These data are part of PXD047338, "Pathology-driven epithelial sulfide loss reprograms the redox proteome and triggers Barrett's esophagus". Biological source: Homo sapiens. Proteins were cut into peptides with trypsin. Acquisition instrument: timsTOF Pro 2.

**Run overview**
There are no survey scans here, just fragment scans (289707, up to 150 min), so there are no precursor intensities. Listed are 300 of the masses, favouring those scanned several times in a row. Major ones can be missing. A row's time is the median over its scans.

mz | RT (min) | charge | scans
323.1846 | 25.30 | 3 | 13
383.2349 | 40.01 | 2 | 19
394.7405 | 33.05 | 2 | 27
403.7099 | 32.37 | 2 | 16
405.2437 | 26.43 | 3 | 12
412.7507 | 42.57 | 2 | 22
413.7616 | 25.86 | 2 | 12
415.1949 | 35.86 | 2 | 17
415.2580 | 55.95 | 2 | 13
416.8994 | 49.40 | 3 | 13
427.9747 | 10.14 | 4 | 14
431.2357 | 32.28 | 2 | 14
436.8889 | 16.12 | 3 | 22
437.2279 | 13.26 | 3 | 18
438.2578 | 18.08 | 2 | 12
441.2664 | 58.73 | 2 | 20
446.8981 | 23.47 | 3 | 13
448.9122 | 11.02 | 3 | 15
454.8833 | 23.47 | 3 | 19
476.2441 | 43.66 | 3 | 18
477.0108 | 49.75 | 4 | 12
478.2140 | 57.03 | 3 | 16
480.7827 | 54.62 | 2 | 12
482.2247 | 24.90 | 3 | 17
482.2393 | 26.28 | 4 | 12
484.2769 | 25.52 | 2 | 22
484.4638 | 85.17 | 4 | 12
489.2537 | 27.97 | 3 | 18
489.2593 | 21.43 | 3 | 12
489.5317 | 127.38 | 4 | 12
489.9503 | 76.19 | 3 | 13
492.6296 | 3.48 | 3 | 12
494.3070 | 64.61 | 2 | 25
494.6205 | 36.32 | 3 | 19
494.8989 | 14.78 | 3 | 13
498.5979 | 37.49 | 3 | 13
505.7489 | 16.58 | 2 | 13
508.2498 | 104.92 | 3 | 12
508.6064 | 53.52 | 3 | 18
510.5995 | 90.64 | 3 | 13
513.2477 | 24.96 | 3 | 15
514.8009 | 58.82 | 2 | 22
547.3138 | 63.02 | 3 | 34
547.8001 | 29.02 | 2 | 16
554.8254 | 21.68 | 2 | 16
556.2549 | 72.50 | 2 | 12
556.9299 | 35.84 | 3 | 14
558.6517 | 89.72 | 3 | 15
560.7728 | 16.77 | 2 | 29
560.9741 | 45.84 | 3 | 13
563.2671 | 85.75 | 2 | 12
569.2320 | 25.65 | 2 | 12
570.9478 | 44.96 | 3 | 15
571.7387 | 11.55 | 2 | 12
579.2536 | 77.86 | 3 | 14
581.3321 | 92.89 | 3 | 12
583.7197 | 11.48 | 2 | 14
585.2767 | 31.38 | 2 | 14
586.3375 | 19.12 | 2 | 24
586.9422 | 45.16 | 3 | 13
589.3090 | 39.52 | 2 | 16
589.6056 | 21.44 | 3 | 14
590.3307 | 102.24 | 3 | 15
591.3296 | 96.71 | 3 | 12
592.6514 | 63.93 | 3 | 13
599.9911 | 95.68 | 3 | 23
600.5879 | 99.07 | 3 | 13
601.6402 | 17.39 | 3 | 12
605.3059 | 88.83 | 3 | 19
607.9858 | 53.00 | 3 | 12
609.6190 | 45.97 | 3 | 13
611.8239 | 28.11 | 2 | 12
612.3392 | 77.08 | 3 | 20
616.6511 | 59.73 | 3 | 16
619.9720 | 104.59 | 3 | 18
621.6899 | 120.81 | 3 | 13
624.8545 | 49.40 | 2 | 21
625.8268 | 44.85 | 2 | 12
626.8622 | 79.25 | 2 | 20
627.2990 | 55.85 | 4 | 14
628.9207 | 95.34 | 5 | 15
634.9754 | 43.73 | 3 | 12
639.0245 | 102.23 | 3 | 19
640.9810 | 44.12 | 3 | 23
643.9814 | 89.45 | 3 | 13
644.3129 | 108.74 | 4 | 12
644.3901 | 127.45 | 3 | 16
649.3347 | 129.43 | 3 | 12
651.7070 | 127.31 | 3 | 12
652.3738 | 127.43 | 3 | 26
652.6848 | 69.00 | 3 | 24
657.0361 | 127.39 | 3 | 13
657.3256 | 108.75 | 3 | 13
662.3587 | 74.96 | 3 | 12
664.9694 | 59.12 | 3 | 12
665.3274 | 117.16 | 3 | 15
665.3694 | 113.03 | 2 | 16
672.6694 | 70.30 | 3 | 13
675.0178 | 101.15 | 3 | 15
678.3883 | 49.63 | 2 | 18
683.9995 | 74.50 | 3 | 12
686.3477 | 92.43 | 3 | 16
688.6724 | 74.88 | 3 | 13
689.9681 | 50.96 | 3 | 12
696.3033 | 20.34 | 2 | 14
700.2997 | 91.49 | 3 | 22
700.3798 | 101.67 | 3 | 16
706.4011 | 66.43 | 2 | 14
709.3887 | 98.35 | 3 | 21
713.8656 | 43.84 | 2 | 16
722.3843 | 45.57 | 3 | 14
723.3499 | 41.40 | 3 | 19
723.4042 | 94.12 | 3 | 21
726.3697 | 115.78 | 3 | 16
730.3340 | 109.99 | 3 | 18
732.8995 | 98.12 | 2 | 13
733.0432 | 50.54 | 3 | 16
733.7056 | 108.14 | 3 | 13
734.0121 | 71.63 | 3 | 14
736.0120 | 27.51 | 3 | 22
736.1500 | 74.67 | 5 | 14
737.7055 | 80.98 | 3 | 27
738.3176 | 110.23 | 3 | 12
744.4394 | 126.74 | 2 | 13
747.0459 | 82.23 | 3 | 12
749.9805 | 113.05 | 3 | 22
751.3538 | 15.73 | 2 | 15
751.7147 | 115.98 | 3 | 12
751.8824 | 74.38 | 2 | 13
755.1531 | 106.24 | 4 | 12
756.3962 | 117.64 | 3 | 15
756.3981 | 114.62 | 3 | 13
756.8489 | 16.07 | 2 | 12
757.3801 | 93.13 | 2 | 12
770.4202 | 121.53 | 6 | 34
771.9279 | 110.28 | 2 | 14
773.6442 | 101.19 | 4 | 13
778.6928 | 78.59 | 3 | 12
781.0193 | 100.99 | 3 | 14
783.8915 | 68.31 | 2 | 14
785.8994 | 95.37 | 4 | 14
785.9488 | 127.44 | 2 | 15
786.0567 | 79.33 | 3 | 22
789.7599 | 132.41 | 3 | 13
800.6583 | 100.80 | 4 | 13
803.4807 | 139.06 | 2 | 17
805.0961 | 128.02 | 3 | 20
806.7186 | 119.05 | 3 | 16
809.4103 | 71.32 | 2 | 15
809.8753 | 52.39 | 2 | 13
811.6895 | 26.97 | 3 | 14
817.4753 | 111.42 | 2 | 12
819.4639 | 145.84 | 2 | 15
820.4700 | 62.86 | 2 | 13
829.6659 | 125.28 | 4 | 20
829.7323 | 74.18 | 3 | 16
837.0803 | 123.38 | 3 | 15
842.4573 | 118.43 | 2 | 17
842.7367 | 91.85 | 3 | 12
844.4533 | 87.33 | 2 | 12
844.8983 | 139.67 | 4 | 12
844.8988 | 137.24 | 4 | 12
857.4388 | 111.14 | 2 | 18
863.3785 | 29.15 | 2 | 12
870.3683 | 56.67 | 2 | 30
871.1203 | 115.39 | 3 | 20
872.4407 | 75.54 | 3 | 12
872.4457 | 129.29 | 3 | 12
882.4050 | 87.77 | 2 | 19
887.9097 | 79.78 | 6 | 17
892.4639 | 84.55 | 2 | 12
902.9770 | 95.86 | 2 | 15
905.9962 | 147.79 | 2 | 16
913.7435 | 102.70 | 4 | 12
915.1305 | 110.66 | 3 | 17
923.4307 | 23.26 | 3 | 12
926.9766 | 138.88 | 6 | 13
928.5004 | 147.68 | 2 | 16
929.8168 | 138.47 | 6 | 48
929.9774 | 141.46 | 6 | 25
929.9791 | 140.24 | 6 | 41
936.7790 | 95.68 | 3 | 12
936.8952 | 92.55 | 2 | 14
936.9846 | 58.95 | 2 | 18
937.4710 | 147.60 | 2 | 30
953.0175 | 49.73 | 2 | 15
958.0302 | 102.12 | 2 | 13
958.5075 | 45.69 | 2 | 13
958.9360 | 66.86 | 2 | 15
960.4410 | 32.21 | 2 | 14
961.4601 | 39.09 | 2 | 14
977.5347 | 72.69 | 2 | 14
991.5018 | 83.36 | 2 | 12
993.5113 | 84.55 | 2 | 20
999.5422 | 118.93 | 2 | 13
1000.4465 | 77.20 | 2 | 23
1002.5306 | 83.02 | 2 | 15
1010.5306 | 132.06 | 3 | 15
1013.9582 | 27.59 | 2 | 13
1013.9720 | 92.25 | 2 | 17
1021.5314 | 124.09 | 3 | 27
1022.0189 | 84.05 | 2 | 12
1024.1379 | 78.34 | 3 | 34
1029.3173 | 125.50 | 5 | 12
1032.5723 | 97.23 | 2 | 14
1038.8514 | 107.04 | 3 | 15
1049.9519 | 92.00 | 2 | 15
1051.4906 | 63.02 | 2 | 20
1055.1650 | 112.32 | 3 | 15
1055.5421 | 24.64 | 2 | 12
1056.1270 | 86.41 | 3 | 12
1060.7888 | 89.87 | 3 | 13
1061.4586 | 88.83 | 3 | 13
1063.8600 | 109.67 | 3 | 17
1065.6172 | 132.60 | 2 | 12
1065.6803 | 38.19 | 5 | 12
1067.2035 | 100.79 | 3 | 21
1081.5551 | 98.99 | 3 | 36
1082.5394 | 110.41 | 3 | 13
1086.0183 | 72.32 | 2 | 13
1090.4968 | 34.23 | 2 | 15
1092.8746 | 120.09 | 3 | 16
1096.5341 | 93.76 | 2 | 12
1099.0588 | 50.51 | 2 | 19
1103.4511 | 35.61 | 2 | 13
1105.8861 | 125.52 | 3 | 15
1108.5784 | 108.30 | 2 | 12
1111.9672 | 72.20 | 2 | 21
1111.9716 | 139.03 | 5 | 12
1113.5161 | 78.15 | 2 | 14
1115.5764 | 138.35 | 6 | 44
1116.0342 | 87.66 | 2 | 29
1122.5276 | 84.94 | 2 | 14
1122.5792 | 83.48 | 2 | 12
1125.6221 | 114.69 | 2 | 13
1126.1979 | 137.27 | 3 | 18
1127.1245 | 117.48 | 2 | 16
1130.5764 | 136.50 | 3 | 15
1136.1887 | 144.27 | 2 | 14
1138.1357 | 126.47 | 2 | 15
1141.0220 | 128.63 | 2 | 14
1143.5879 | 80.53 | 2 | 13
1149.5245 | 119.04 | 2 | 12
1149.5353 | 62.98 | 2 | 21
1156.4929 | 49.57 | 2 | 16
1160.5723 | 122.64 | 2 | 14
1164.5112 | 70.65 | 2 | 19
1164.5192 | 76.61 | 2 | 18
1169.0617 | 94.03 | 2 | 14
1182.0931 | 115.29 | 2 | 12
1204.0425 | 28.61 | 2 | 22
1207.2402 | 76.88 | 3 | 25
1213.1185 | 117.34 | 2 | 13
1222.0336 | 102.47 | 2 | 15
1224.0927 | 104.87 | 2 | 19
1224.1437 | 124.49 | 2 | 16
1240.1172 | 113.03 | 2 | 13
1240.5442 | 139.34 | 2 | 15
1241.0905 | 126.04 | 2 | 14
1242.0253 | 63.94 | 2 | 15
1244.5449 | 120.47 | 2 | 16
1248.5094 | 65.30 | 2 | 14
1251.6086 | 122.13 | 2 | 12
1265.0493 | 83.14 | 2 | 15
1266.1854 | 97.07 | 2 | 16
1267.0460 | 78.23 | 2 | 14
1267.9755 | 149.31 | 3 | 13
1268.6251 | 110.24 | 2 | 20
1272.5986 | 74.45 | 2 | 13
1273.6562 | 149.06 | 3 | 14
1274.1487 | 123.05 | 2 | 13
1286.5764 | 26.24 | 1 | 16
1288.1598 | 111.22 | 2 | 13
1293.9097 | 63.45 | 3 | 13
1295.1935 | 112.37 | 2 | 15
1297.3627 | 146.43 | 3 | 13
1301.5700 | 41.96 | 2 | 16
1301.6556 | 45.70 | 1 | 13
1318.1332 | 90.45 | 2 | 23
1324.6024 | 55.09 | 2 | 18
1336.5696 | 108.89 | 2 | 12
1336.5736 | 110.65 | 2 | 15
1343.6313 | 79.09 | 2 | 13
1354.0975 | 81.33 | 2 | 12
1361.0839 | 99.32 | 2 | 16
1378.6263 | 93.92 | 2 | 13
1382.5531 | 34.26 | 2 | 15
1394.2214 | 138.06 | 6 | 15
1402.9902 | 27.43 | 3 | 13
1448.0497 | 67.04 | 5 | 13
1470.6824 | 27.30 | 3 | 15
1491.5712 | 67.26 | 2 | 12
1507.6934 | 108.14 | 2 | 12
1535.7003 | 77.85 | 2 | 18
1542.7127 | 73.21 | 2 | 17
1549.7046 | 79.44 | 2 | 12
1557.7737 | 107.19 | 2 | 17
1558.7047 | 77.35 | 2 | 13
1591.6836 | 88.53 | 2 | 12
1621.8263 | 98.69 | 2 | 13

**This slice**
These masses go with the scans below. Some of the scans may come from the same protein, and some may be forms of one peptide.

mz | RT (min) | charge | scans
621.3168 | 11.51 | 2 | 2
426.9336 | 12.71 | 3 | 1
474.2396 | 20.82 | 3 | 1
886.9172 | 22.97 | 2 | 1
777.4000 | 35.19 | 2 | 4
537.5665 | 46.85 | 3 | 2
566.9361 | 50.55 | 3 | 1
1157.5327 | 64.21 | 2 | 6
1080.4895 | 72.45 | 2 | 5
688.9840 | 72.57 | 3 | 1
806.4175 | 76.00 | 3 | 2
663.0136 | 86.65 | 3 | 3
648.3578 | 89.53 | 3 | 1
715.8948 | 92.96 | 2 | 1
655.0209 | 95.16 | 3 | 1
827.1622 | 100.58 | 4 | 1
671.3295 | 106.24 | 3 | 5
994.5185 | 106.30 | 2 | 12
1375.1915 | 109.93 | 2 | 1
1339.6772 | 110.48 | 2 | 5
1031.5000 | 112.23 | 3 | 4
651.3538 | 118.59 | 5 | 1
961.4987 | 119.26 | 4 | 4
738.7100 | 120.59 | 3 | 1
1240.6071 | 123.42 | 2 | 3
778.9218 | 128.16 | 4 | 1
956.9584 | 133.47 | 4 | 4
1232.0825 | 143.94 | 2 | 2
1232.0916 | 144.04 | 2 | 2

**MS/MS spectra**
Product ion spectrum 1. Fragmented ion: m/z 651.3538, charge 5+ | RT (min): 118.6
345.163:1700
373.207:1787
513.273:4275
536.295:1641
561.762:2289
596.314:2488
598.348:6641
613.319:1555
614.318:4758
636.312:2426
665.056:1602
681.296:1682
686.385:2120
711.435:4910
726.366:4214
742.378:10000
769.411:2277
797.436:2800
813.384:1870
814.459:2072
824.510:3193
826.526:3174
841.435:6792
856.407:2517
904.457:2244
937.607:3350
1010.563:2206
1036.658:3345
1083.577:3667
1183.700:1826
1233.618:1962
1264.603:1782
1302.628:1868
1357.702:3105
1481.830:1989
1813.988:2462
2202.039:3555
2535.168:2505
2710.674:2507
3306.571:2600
Annotated peaks: [(373.207, "y(3)"), (513.273, "b(5)"), (596.314, "b(6)-H2O"), (598.348, "y(5)"), (614.318, "b(6)"), (686.385, "y(18) 3+"), (711.435, "y(6)"), (742.378, "b(7)"), (814.459, "y(14) 2+"), (824.510, "y(7)"), (841.435, "b(8)"), (937.607, "y(8)"), (1036.658, "y(9)"), (1083.577, "b(10)"), (1183.700, "y(10)")]
Hits:
1) RVAEGTQVLELPFKGDDITM[Oxidation]VLILPKPEK, fairly high, 90%

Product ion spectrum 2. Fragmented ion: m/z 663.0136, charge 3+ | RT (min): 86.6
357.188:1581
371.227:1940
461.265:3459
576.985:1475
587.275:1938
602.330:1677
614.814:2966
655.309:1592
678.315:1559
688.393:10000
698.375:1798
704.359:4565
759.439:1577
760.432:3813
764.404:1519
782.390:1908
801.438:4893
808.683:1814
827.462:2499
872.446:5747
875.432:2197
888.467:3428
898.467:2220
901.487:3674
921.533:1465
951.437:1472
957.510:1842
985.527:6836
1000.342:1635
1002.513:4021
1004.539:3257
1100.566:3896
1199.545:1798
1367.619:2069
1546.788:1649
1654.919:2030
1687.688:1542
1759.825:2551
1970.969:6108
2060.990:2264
Annotated peaks: [(371.227, "internal LKE"), (461.265, "y(4)"), (614.814, "b(11) 2+"), (688.393, "y(6)"), (704.359, "b(6)"), (759.439, "y(7)"), (827.462, "y(15) 2+"), (872.446, "b(8)"), (888.467, "y(8)"), (985.527, "b(9)"), (1002.513, "y(9)")]
Hits:
1) DAFLKEPALNEANLSNLK, fairly high, 90%

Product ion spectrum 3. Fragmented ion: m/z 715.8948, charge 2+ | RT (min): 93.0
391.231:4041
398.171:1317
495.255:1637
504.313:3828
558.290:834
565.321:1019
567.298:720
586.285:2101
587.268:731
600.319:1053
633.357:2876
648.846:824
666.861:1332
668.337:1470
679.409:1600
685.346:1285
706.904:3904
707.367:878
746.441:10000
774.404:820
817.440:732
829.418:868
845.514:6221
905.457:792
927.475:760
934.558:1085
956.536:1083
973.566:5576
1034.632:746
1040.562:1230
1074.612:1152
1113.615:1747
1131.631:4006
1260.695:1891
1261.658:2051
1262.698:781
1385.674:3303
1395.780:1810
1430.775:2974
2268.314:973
Annotated peaks: [(391.231, "y(3)"), (504.313, "y(4)"), (586.285, "b(6)"), (633.357, "y(5)"), (685.346, "b(7)"), (746.441, "y(6)"), (845.514, "y(7)"), (927.475, "b(9)"), (956.536, "y(8)-NH3"), (973.566, "y(8)"), (1040.562, "b(10)"), (1074.612, "y(9)"), (1113.615, "y(10)-H2O"), (1131.631, "y(10)"), (1260.695, "y(11)"), (1430.775, "precursor")]
Hits:
1) VAEGTQVLELPFK, high, 99%

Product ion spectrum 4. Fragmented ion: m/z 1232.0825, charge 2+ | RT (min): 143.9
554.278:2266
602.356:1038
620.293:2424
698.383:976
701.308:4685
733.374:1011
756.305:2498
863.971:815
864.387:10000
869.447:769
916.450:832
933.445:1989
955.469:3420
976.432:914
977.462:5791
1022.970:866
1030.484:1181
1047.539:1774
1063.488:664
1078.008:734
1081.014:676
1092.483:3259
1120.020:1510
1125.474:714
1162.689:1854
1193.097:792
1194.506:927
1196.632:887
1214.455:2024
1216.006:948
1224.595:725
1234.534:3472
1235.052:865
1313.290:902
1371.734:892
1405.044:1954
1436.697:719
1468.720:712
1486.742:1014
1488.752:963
Annotated peaks: [(554.278, "b(5)"), (620.293, "y(5)"), (701.308, "b(6)"), (733.374, "y(6)"), (864.387, "b(7)"), (933.445, "y(8)"), (955.469, "y(16) 2+"), (977.462, "b(8)"), (1063.488, "y(18) 2+"), (1092.483, "b(9)"), (1120.020, "y(19) 2+"), (1468.720, "y(13)-H2O"), (1486.742, "y(13)")]
Hits:
1) [Gln->pyro-Glu]-QILSEM[Oxidation]YIDPDLLAELSEEQK, high, 99%

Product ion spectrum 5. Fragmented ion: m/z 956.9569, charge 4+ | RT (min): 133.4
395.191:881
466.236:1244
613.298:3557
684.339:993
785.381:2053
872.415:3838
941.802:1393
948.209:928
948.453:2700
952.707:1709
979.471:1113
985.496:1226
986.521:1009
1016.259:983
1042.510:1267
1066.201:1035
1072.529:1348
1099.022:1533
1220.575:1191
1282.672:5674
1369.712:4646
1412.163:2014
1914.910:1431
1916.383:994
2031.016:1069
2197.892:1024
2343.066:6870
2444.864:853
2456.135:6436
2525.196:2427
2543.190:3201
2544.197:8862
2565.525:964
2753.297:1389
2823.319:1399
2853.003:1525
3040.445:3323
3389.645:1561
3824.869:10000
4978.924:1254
Annotated peaks: [(395.191, "y(3)"), (466.236, "y(4)"), (613.298, "y(5)"), (684.339, "y(6)"), (785.381, "y(7)"), (872.415, "y(8)"), (952.707, "precursor-NH3 4+"), (985.496, "y(9)"), (986.521, "y(18) 2+"), (1072.529, "y(10)"), (1282.672, "y(12)"), (1369.712, "y(13)"), (1412.163, "b(25)-NH3 2+"), (2343.066, "b(20)"), (2456.135, "b(21)"), (2525.196, "b(22)-H2O"), (2543.190, "b(22)"), (2544.197, "b(22) isotope"), (2753.297, "b(24)"), (2823.319, "b(25)-NH3"), (3040.445, "b(27)")]
Hits:
1) FATTFYQHLADSKNDNDNIFLSPLSISTAFAM[Oxidation]TK, fairly high, 90%

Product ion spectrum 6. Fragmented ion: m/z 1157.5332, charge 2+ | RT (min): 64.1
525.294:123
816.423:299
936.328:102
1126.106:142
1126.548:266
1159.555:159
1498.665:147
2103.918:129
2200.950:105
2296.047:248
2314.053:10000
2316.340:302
Annotated peaks: [(525.294, "b(6)"), (816.423, "b(8)"), (1498.665, "y(13)"), (2103.918, "y(19)"), (2200.950, "y(20)"), (2314.053, "precursor")]
Hits:
1) IPSAVGYQPTLATDM[Oxidation]GTM[Dioxidation]QER, very low, 30%
2) IPSAVGYQP[Oxidation]TLATDMGTM[Dioxidation]QER, very low, 5%
3) other, medium, 65%

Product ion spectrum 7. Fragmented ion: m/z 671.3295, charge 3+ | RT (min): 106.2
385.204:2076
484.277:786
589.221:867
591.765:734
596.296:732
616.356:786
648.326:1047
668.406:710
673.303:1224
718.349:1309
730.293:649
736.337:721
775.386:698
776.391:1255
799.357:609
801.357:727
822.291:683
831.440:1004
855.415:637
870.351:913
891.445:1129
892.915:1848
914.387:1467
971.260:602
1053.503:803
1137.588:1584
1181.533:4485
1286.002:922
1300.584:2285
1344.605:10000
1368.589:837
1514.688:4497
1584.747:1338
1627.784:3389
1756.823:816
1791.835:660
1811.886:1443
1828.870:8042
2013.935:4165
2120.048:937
Annotated peaks: [(385.204, "b(4)"), (589.221, "y(5)"), (668.406, "b(7)"), (799.357, "y(7)"), (914.387, "y(8)"), (1181.533, "y(11)"), (1344.605, "y(12)"), (1514.688, "y(14)"), (1627.784, "y(15)"), (1756.823, "y(16)")]
Hits:
1) AIAELGIYPAVDPLDSTSR with an aluminium ion in place of three protons (+23.958 Da) (unlocalised), low, 40%
2) other, low, 60%

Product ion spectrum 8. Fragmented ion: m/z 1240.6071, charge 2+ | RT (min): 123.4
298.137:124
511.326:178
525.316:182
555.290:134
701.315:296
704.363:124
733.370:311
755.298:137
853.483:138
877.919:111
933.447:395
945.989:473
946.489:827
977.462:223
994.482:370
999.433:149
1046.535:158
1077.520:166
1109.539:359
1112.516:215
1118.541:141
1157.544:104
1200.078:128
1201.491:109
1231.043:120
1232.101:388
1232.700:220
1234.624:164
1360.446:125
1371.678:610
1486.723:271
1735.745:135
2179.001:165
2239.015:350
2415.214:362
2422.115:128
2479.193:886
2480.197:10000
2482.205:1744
Compared with scan 4, the neutral mass is about 17.05 Da heavier. Recurring here: that scan's y(6), y(8) and y(13).
Annotated peaks: [(701.315, "b(6)-NH3"), (733.370, "y(6)"), (933.447, "y(8)"), (977.462, "b(8)-NH3"), (994.482, "b(8)"), (1046.535, "y(9)"), (1232.101, "precursor-NH3 2+"), (1371.678, "y(12)"), (1486.723, "y(13)"), (2480.197, "precursor")]
Hits:
1) QILSEM[Oxidation]YIDPDLLAELSEEQK, fairly high, 90%

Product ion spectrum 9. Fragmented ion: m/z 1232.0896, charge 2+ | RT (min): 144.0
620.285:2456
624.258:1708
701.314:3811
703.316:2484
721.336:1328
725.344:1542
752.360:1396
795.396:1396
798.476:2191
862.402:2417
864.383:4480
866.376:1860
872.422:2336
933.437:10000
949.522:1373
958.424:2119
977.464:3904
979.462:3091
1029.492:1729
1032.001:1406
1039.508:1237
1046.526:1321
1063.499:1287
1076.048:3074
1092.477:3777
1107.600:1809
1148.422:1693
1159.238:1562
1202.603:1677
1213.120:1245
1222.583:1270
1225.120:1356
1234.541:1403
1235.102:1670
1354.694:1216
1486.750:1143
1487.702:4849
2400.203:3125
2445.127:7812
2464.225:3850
The same precursor as scan 4 and at about the same time. Shared peaks include scan 4's b(6), b(7), b(8), b(9), y(5), y(8), y(13) and y(18) 2+.
Annotated peaks: [(620.285, "y(5)"), (701.314, "b(6)"), (862.402, "y(7)"), (864.383, "b(7)"), (933.437, "y(8)"), (977.464, "b(8)"), (1029.492, "y(9)-NH3"), (1046.526, "y(9)"), (1063.499, "y(18) 2+"), (1092.477, "b(9)"), (1354.694, "y(12)-NH3"), (1486.750, "y(13)")]
Hits:
1) [Gln->pyro-Glu]-QILSEM[Oxidation]YIDPDLLAELSEEQK, fairly high, 90%

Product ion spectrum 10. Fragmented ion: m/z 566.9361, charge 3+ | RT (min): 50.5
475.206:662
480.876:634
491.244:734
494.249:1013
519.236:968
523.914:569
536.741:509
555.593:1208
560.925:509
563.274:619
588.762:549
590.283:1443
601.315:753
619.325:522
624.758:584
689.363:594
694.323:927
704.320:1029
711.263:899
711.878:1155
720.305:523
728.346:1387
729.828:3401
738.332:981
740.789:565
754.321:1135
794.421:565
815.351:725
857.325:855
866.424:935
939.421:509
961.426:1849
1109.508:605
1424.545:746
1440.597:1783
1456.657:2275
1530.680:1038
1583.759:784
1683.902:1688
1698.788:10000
Annotated peaks: [(560.925, "precursor-H2O 3+"), (590.283, "y(5)"), (704.320, "y(6)"), (738.332, "b(6)"), (754.321, "b(13)-NH3 2+"), (815.351, "y(7)-H2O"), (866.424, "b(7)"), (1109.508, "b(9)"), (1698.788, "precursor")]
Hits:
1) LQPLDFKENAEQSR and an aluminium ion in place of three protons (+23.958 Da), position not fixed by the fragments, low, 40%
2) other, low, 60%

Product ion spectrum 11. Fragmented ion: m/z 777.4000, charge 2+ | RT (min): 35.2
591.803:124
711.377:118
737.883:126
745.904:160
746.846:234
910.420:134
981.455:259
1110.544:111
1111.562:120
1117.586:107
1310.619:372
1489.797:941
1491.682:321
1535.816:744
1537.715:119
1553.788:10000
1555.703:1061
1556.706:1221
Annotated peaks: [(1110.544, "b(10)"), (1310.619, "b(12)")]
Hits:
1) M[Oxidation]LREPAEPVAAEPK, low, 60%
2) other, low, 40%

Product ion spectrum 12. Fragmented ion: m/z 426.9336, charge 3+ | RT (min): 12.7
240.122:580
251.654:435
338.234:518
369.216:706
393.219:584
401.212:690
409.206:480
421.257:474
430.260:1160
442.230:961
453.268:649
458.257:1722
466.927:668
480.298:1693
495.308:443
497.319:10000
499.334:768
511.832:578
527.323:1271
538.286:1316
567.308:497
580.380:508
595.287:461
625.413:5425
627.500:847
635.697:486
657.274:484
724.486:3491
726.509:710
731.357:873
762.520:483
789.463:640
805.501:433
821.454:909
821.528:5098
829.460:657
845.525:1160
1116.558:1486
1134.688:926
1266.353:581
Annotated peaks: [(421.257, "precursor-NH3 3+"), (458.257, "b(4)"), (480.298, "y(4)-NH3"), (497.319, "y(4)"), (538.286, "b(5)-NH3"), (625.413, "y(5)"), (724.486, "y(6)"), (821.528, "y(7)")]
Hits:
1) KESLPVKPRPK, fairly high, 90%

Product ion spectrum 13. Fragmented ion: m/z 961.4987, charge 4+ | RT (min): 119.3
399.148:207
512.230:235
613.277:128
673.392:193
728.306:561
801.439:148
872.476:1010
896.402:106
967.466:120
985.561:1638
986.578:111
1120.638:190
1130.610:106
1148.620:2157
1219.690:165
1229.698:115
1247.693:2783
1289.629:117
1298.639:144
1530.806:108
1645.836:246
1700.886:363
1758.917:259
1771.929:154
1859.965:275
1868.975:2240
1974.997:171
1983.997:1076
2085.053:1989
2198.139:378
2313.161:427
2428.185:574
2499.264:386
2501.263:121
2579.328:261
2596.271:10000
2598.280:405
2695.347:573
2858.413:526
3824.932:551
Annotated peaks: [(399.148, "internal PADD"), (512.230, "internal PADDL"), (613.277, "internal PADDLT"), (801.439, "b(8)"), (872.476, "b(9)"), (985.561, "b(10)"), (1130.610, "b(11)-H2O"), (1148.620, "b(11)"), (1219.690, "a(12)"), (1247.693, "b(12)"), (1289.629, "y(25)-H2O 2+"), (1298.639, "y(25) 2+"), (1530.806, "b(15)"), (1645.836, "b(16)"), (1700.886, "y(16)"), (1758.917, "b(17)"), (1771.929, "y(17)"), (1859.965, "b(18)"), (1868.975, "y(18)"), (1974.997, "b(19)"), (1983.997, "y(19)"), (2085.053, "y(20)"), (2198.139, "y(21)"), (2313.161, "y(22)"), (2428.185, "y(23)"), (2596.271, "y(25)"), (2695.347, "y(26)"), (2858.413, "y(27)")]
Hits:
1) KGSITSVQAIYVPADDLTDPAPATTFAHLDATTVLSR, fairly high, 90%

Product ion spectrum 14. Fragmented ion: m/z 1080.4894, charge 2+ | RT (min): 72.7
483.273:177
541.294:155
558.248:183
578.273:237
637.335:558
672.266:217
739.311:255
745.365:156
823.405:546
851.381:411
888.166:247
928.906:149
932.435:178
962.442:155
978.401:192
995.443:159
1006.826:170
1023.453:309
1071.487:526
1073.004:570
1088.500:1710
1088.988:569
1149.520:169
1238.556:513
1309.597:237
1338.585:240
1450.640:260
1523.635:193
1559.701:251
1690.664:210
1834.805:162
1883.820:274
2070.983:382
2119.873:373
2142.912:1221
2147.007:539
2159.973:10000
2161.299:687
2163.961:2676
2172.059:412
Annotated peaks: [(483.273, "y(5)"), (637.335, "y(7)"), (823.405, "y(8)"), (851.381, "b(7)"), (962.442, "b(9)-NH3"), (995.443, "y(10)"), (1071.487, "precursor-H2O 2+"), (1238.556, "y(13)"), (1309.597, "y(14)"), (1523.635, "b(14)"), (1883.820, "y(19)"), (2159.973, "precursor")]
Hits:
1) YLQGM[Oxidation]LEAGEGGDWPGPGGPR, fairly high, 90%

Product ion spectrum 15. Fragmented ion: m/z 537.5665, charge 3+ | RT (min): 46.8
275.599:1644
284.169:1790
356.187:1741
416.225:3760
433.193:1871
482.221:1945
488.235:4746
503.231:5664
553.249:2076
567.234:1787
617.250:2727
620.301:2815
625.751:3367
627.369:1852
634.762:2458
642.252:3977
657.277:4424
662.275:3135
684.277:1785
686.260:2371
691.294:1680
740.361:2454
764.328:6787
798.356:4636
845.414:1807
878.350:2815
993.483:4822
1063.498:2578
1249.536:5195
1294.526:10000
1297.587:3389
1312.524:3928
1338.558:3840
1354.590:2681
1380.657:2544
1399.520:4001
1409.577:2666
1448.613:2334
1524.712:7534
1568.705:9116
Annotated peaks: nothing assigned
Hits: no reliable match

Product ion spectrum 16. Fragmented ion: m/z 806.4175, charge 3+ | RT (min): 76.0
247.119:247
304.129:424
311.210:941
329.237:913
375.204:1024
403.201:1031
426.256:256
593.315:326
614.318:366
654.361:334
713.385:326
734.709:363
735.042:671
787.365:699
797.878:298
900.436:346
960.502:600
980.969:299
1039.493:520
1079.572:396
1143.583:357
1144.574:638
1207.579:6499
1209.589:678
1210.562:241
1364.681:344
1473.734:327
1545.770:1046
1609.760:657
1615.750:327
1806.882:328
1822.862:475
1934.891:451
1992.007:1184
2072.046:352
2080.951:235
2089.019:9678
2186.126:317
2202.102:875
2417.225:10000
Annotated peaks: [(311.210, "b(3)-H2O"), (734.709, "y(20) 3+"), (735.042, "y(20) 3+ isotope"), (1079.572, "y(9)"), (1992.007, "y(18)"), (2072.046, "y(19)-NH3"), (2089.019, "y(19)"), (2202.102, "y(20)")]
Hits:
1) SKLPGIVAEGRDDLYVSDAFHK, low, 60%
2) other, low, 40%

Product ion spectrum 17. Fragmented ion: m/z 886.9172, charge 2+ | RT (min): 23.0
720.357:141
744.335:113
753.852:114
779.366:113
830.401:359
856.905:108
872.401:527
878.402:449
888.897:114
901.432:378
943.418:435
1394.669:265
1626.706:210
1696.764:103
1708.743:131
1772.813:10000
Annotated peaks: [(744.335, "b(6)"), (779.366, "y(13) 2+"), (830.401, "y(7)"), (872.401, "b(7)"), (878.402, "precursor-NH3 2+"), (901.432, "y(8)"), (943.418, "b(8)"), (1394.669, "y(12)"), (1626.706, "b(14)"), (1772.813, "precursor")]
Hits:
1) SQYHDLQAPDNQQTK, fairly high, 90%

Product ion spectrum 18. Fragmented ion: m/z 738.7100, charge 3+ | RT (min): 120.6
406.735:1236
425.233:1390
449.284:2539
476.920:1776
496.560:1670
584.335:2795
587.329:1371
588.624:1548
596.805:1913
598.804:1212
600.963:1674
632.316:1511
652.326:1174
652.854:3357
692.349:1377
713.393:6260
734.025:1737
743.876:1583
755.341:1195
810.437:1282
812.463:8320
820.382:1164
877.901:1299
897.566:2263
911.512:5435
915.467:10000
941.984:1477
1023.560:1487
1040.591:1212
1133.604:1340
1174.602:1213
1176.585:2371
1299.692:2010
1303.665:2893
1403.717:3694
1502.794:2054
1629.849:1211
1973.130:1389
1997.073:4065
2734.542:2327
Annotated peaks: [(406.735, "y(8) 2+"), (584.335, "y(11) 2+"), (713.393, "y(7)"), (812.463, "y(8)"), (915.467, "b(19) 2+"), (1629.849, "b(17)")]
Hits:
1) ATNGSGQATSTAELLVKAETAPP, low, 60%
2) other, low, 40%

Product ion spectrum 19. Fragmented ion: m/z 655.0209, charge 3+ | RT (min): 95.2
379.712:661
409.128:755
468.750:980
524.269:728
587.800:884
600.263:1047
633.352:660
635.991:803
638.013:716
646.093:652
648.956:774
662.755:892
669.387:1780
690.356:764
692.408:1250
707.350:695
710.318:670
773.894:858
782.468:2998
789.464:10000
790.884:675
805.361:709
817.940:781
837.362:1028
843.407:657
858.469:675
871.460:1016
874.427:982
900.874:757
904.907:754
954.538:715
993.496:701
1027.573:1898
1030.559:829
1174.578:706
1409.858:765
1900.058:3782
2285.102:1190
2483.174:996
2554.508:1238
Annotated peaks: [(468.750, "y(8) 2+"), (587.800, "b(11) 2+"), (669.387, "b(6)"), (692.408, "y(6)"), (782.468, "b(7)"), (789.464, "y(7)"), (993.496, "y(9)"), (1027.573, "b(10)"), (1030.559, "y(10)-CH4SO")]
Hits:
1) KANELLLSTGM[Oxidation]PGSFLIR, fairly high, 90%

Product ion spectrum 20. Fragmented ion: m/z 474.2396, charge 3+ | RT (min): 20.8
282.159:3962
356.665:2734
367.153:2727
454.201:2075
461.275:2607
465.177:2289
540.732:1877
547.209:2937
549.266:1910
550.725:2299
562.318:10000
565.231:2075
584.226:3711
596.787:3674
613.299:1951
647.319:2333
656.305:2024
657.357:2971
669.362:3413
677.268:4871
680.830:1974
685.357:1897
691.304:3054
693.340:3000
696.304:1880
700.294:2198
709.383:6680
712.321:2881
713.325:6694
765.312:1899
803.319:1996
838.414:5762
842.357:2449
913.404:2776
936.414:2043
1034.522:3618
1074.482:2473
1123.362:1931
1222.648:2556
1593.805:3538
Annotated peaks: [(356.665, "b(6) 2+"), (461.275, "y(4)"), (562.318, "y(5)"), (709.383, "y(6)"), (712.321, "b(6)"), (838.414, "y(7)"), (842.357, "b(7)-NH3"), (1074.482, "b(9)")]
Hits:
1) KTHSEEFTNSLK, fairly high, 90%

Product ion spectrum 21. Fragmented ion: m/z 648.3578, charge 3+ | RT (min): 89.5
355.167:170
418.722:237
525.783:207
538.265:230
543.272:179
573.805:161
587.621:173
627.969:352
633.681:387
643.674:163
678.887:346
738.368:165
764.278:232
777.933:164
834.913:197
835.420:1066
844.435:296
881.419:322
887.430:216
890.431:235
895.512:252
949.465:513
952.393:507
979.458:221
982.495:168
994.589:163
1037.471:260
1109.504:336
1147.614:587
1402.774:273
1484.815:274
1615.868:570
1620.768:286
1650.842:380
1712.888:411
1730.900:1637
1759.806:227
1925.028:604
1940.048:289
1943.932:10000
Annotated peaks: [(543.272, "b(6)"), (949.465, "y(9)"), (994.589, "b(10)"), (1615.868, "y(16)"), (1712.888, "y(17)-H2O"), (1730.900, "y(17)")]
Hits:
1) VLDSGAPIKIPVGPETLGR, carrying an aluminium ion in place of three protons (+23.958 Da) at an undetermined site, very low, 35%
2) other, medium, 65%

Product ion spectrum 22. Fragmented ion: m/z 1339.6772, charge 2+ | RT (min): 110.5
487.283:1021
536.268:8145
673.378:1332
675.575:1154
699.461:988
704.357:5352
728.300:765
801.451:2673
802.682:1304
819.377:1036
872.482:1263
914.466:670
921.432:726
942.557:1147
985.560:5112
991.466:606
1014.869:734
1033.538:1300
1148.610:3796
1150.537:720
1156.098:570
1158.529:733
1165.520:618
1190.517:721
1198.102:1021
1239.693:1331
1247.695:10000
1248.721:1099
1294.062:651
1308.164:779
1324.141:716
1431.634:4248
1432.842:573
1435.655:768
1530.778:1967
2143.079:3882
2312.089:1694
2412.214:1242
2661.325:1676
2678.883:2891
Relative to scan 13, the neutral mass is about 1164.63 Da lighter. Shared peaks include that scan's b(8), b(9), b(10), b(11), b(12) and b(15). Shifted by that mass: scan 13's y(16) to 536.268 (y(5) here), y(18) to 704.357 (y(7) here), y(19) to 819.377 (y(8) here), y(25) to 1431.634 (y(14) here).
Annotated peaks: [(487.283, "b(5)"), (536.268, "y(5)"), (673.378, "b(7)"), (704.357, "y(7)"), (801.451, "b(8)"), (819.377, "y(8)"), (872.482, "b(9)"), (985.560, "b(10)"), (1148.610, "b(11)"), (1156.098, "b(23) 2+"), (1198.102, "b(24)-NH3 2+"), (1247.695, "b(12)"), (1431.634, "y(14)"), (1530.778, "b(15)"), (2143.079, "b(21)"), (2412.214, "b(24)")]
Hits:
1) KGSITSVQAIYVPADDLTDPAPATTF, high, 99%

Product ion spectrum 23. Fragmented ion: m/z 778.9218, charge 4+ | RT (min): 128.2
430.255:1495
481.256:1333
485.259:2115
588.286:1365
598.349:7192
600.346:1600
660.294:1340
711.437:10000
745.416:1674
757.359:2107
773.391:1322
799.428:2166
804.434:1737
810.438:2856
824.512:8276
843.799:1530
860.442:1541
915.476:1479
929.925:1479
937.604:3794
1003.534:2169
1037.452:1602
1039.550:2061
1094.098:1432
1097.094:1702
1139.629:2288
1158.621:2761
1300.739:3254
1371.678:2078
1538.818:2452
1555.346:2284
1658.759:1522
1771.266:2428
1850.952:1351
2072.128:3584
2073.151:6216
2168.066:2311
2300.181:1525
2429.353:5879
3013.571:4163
Annotated peaks: [(598.349, "y(5)"), (600.346, "y(10) 2+"), (660.294, "internal PFKGDD"), (711.437, "y(6)"), (824.512, "y(7)"), (937.604, "y(8)"), (1300.739, "y(11)"), (2073.151, "y(18)"), (3013.571, "y(27)")]
Hits:
1) VAEGTQVLELPFKGDDITM[Dioxidation]VLILPKPEK, low, 40%
2) other, low, 60%

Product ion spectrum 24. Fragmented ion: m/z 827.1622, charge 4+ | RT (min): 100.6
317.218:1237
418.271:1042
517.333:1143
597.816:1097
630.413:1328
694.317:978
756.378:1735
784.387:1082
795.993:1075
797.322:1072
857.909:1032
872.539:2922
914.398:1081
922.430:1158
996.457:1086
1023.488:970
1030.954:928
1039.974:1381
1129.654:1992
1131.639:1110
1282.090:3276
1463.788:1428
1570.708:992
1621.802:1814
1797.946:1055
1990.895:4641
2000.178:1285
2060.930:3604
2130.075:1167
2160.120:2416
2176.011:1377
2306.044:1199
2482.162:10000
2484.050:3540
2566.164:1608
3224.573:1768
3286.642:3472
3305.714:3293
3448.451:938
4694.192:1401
Annotated peaks: [(317.218, "y(3)"), (418.271, "y(4)"), (517.333, "y(5)"), (597.816, "b(11) 2+"), (630.413, "y(6)"), (784.387, "b(14) 2+"), (857.909, "b(15) 2+"), (872.539, "y(8)"), (922.430, "b(16) 2+"), (1030.954, "b(18)-NH3 2+"), (1129.654, "y(10)"), (1282.090, "b(22) 2+"), (1990.895, "b(17)"), (2060.930, "b(18)-NH3"), (2306.044, "b(20)")]
Hits:
1) TKQFAPIHAEAPEFM[Oxidation]EM[Oxidation]SVEQEILVTGIK, fairly high, 90%

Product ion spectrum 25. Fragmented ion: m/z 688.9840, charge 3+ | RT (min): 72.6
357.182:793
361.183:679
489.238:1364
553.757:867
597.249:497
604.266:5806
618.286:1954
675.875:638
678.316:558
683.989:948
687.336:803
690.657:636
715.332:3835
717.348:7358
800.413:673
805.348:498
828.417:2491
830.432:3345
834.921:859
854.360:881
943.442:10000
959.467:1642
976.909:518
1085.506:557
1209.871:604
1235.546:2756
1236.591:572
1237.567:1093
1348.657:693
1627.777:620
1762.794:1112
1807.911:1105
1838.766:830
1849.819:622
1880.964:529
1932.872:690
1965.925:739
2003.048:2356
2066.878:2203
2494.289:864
Annotated peaks: nothing assigned
Hits: unknown

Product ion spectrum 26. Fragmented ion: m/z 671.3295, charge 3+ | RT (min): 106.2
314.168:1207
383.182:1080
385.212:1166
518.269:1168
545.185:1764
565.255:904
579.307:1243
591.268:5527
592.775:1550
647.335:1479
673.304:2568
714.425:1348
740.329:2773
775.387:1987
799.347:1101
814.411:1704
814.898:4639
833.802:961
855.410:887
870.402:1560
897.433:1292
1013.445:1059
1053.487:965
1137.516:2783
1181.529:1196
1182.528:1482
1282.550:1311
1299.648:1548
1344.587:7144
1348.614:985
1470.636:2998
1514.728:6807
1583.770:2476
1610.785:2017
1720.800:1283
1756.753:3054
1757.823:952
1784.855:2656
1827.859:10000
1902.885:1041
Annotated peaks: [(314.168, "internal IAE"), (385.212, "b(4)"), (565.255, "y(5)"), (591.268, "y(11) 2+"), (775.387, "y(7)"), (814.411, "y(15) 2+"), (870.402, "y(16)-NH3 2+"), (1013.445, "y(9)"), (1181.529, "y(11)"), (1182.528, "y(11) isotope"), (1344.587, "y(12)"), (1514.728, "y(14)"), (1610.785, "y(15)-NH3"), (1827.859, "y(17)")]
Hits:
1) AIAELGIYPAVDPLDSTSR with an aluminium ion in place of three protons (+23.958 Da) (unlocalised), low, 40%
2) other, low, 60%

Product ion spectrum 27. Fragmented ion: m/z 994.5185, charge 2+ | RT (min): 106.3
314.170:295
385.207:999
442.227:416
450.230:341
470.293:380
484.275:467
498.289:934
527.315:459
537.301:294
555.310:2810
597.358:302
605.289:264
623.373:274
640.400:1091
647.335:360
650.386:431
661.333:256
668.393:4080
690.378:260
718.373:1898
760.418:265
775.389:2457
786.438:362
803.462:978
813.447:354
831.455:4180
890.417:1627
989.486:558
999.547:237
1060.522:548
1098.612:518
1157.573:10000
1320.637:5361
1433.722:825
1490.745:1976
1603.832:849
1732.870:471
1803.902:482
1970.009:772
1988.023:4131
Annotated peaks: [(314.170, "internal IAE"), (385.207, "b(4)"), (450.230, "y(4)"), (470.293, "a(5)"), (498.289, "b(5)"), (527.315, "a(6)"), (537.301, "b(6)-H2O"), (555.310, "b(6)"), (640.400, "a(7)"), (650.386, "b(7)-H2O"), (668.393, "b(7)"), (775.389, "y(7)"), (803.462, "a(8)"), (813.447, "b(8)-H2O"), (831.455, "b(8)"), (890.417, "y(8)"), (989.486, "y(9)"), (999.547, "b(10)"), (1060.522, "y(10)"), (1098.612, "b(11)"), (1157.573, "y(11)"), (1320.637, "y(12)"), (1433.722, "y(13)"), (1490.745, "y(14)"), (1603.832, "y(15)"), (1732.870, "y(16)"), (1803.902, "y(17)"), (1988.023, "precursor")]
Hits:
1) AIAELGIYPAVDPLDSTSR, high, 99%

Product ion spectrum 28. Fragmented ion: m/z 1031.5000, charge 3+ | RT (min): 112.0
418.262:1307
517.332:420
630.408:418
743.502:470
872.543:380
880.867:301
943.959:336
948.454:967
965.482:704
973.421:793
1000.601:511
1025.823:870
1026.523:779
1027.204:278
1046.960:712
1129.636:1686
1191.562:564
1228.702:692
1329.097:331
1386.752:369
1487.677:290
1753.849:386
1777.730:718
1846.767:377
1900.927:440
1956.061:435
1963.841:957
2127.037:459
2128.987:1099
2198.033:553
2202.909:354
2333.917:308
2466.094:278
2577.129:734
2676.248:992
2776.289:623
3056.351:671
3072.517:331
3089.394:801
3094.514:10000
Annotated peaks: [(418.262, "y(4)"), (517.332, "y(5)"), (630.408, "y(6)"), (743.502, "y(7)"), (872.543, "y(8)"), (880.867, "b(15)-NH3 2+"), (948.454, "b(9)-NH3"), (965.482, "b(9)"), (973.421, "b(17)-H2O 2+"), (1000.601, "y(9)"), (1025.823, "precursor-NH3 3+"), (1046.960, "b(18) 2+"), (1129.636, "y(10)"), (1191.562, "b(11)"), (1228.702, "y(11)"), (1329.097, "b(23)-H2O 2+"), (1777.730, "b(15)"), (1846.767, "b(16)-H2O"), (1963.841, "b(17)"), (2202.909, "b(19)-H2O"), (2776.289, "b(24)")]
Hits:
1) QFAPIHAEAPEFM[Oxidation]EM[Dioxidation]SVEQEILVTGIK, very low, 35%
2) other, medium, 65%

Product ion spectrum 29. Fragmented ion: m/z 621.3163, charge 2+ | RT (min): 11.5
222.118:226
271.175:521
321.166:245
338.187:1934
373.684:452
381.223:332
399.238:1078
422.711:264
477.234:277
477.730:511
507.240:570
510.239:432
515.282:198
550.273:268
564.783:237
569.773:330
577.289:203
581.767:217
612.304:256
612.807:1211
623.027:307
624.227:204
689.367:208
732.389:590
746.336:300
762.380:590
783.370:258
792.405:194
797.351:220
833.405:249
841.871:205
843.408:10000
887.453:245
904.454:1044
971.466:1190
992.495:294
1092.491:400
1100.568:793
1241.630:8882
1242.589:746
Annotated peaks: [(271.175, "b(3)"), (338.187, "y(2)"), (373.684, "y(6) 2+"), (381.223, "b(4)-H2O"), (399.238, "b(4)"), (477.234, "y(8)-H2O 2+"), (477.730, "y(8)-NH3 2+"), (510.239, "y(4)"), (577.289, "y(10)-NH3 2+"), (612.807, "precursor-NH3 2+"), (843.408, "y(7)"), (887.453, "b(9)-NH3"), (904.454, "b(9)"), (971.466, "y(8)")]
Hits:
1) AAKQPHVGDYR, high, 99%

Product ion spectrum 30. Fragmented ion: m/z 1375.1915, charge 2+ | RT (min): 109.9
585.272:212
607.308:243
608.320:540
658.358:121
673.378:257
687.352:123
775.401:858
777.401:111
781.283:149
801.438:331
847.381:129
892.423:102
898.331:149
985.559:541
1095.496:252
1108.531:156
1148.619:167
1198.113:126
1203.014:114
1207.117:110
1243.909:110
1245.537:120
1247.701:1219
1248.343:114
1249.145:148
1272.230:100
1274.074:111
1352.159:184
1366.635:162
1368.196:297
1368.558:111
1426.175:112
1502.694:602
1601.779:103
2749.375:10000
Against scan 22, the neutral mass is about 71.03 Da heavier. Shared peaks include that scan's b(7), b(8), b(10), b(11) and b(12). Shifted by that mass: scan 22's y(5) to 607.308 (y(6) here), y(7) to 775.401 (y(8) here), y(14) to 1502.694 (y(15) here).
Annotated peaks: [(607.308, "y(6)"), (673.378, "b(7)"), (775.401, "y(8)"), (801.438, "b(8)"), (985.559, "b(10)"), (1148.619, "b(11)"), (1198.113, "b(24)-NH3 2+"), (1247.701, "b(12)"), (1502.694, "y(15)"), (1601.779, "y(16)"), (2749.375, "precursor")]
Hits:
1) KGSITSVQAIYVPADDLTDPAPATTFA, fairly high, 90%

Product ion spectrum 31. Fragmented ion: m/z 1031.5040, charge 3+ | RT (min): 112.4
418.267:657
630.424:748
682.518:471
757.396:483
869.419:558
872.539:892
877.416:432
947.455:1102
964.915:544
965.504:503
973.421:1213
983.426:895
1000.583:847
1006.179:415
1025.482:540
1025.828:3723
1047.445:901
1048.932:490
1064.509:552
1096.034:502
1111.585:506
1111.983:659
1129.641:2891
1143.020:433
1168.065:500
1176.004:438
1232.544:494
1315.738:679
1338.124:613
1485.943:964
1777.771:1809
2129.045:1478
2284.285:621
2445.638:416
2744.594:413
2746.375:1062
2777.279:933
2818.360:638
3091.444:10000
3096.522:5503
Annotated peaks: [(418.267, "y(4)"), (630.424, "y(6)"), (869.419, "y(15)-NH3 2+"), (872.539, "y(8)"), (877.416, "b(8)-NH3"), (947.455, "b(9)-H2O"), (973.421, "b(17)-H2O 2+"), (1025.482, "precursor-H2O 3+"), (1025.828, "precursor-NH3 3+"), (1064.509, "y(18) 2+"), (1129.641, "y(10)"), (1315.738, "y(12)"), (1338.124, "b(23) 2+"), (1777.771, "b(15)"), (2746.375, "y(24)")]
Hits:
1) QFAPIHAEAPEFM[Dioxidation]EM[Oxidation]SVEQEILVTGIK, very low, 30%
2) QFAPIHAEAP[Oxidation]EFM[Dioxidation]EMSVEQEILVTGIK, very low, 5%
3) other, medium, 65%

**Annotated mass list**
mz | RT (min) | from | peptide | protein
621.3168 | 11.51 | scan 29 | AAKQPHVGDYR | PSME1
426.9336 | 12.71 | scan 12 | KESLPVKPRPK | SH2D4A
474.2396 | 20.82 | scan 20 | KTHSEEFTNSLK | SH2D4A
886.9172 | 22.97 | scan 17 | SQYHDLQAPDNQQTK | SH2D4A
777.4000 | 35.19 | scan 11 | M[Oxidation]LREPAEPVAAEPK (uncertain) | PDLIM4, if the peptide is right
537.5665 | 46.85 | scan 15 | not assigned | -
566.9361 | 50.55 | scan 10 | LQPLDFKENAEQSR + an aluminium ion in place of three protons (+23.958 Da) (site open) (only a guess) | SERPINC1, if the peptide is right
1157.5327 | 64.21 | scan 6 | IPSAVGYQPTLATDM[Oxidation]GTM[Dioxidation]QER (only a guess) | ATP5F1B, if the peptide is right
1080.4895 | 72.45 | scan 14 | YLQGM[Oxidation]LEAGEGGDWPGPGGPR | PDLIM4
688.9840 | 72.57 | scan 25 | not assigned | -
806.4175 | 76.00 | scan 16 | SKLPGIVAEGRDDLYVSDAFHK (uncertain) | SERPINC1, if the peptide is right
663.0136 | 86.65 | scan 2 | DAFLKEPALNEANLSNLK | PSME1
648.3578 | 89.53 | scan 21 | VLDSGAPIKIPVGPETLGR, carrying an aluminium ion in place of three protons (+23.958 Da) at an undetermined site (only a guess) | ATP5F1B, if the peptide is right
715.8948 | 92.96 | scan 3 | VAEGTQVLELPFK | SERPINC1
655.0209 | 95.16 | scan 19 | KANELLLSTGM[Oxidation]PGSFLIR | SH2D4A
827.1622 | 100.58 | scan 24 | TKQFAPIHAEAPEFM[Oxidation]EM[Oxidation]SVEQEILVTGIK | ATP5F1B
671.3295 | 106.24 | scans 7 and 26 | AIAELGIYPAVDPLDSTSR, carrying an aluminium ion in place of three protons (+23.958 Da) at an undetermined site (only a guess) | ATP5F1B, if the peptide is right
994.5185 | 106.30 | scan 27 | AIAELGIYPAVDPLDSTSR | ATP5F1B
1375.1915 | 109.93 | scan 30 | KGSITSVQAIYVPADDLTDPAPATTFA | ATP5F1B
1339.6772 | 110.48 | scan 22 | KGSITSVQAIYVPADDLTDPAPATTF | ATP5F1B
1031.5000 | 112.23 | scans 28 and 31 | QFAPIHAEAPEFM[Oxidation]EM[Dioxidation]SVEQEILVTGIK (only a guess) | ATP5F1B, if the peptide is right
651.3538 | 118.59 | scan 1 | RVAEGTQVLELPFKGDDITM[Oxidation]VLILPKPEK | SERPINC1
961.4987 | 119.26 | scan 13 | KGSITSVQAIYVPADDLTDPAPATTFAHLDATTVLSR | ATP5F1B
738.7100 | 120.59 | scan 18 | ATNGSGQATSTAELLVKAETAPP (uncertain) | TTN, if the peptide is right
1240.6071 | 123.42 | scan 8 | QILSEM[Oxidation]YIDPDLLAELSEEQK | SH2D4A
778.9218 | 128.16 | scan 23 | VAEGTQVLELPFKGDDITM[Dioxidation]VLILPKPEK (only a guess) | SERPINC1, if the peptide is right
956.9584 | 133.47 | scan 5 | FATTFYQHLADSKNDNDNIFLSPLSISTAFAM[Oxidation]TK | SERPINC1
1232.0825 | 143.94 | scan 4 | [Gln->pyro-Glu]-QILSEM[Oxidation]YIDPDLLAELSEEQK | SH2D4A
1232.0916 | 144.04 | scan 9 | [Gln->pyro-Glu]-QILSEM[Oxidation]YIDPDLLAELSEEQK | SH2D4A

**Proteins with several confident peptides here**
- Scans 1, 3 and 5: 3 peptides of Antithrombin-III (SERPINC1, P01008). These scans cover residues 90-123 and 294-322 of its 464 residues. Scans 10, 16 and 23 may belong here too.
- Scans 2 and 29: 2 peptides of Proteasome activator complex subunit 1 (PSME1, Q06323). These scans cover residues 41-58 and 188-198 of its 249 residues.
- Scans 4, 8, 9, 12, 17, 19 and 20: 5 peptides of SH2 domain-containing protein 4A (SH2D4A, Q9H788). These scans cover residues 4-24, 49-59, 115-126, 129-143 and 356-373 of its 454 residues.
- Scans 13, 22, 24, 27 and 30: 5 peptides of ATP synthase F(1) complex subunit beta, mitochondrial (ATP5F1B, P06576). These scans cover residues 160-188 and 351-406 of its 529 residues. Scans 6, 7, 21, 26, 28 and 31 may belong here too.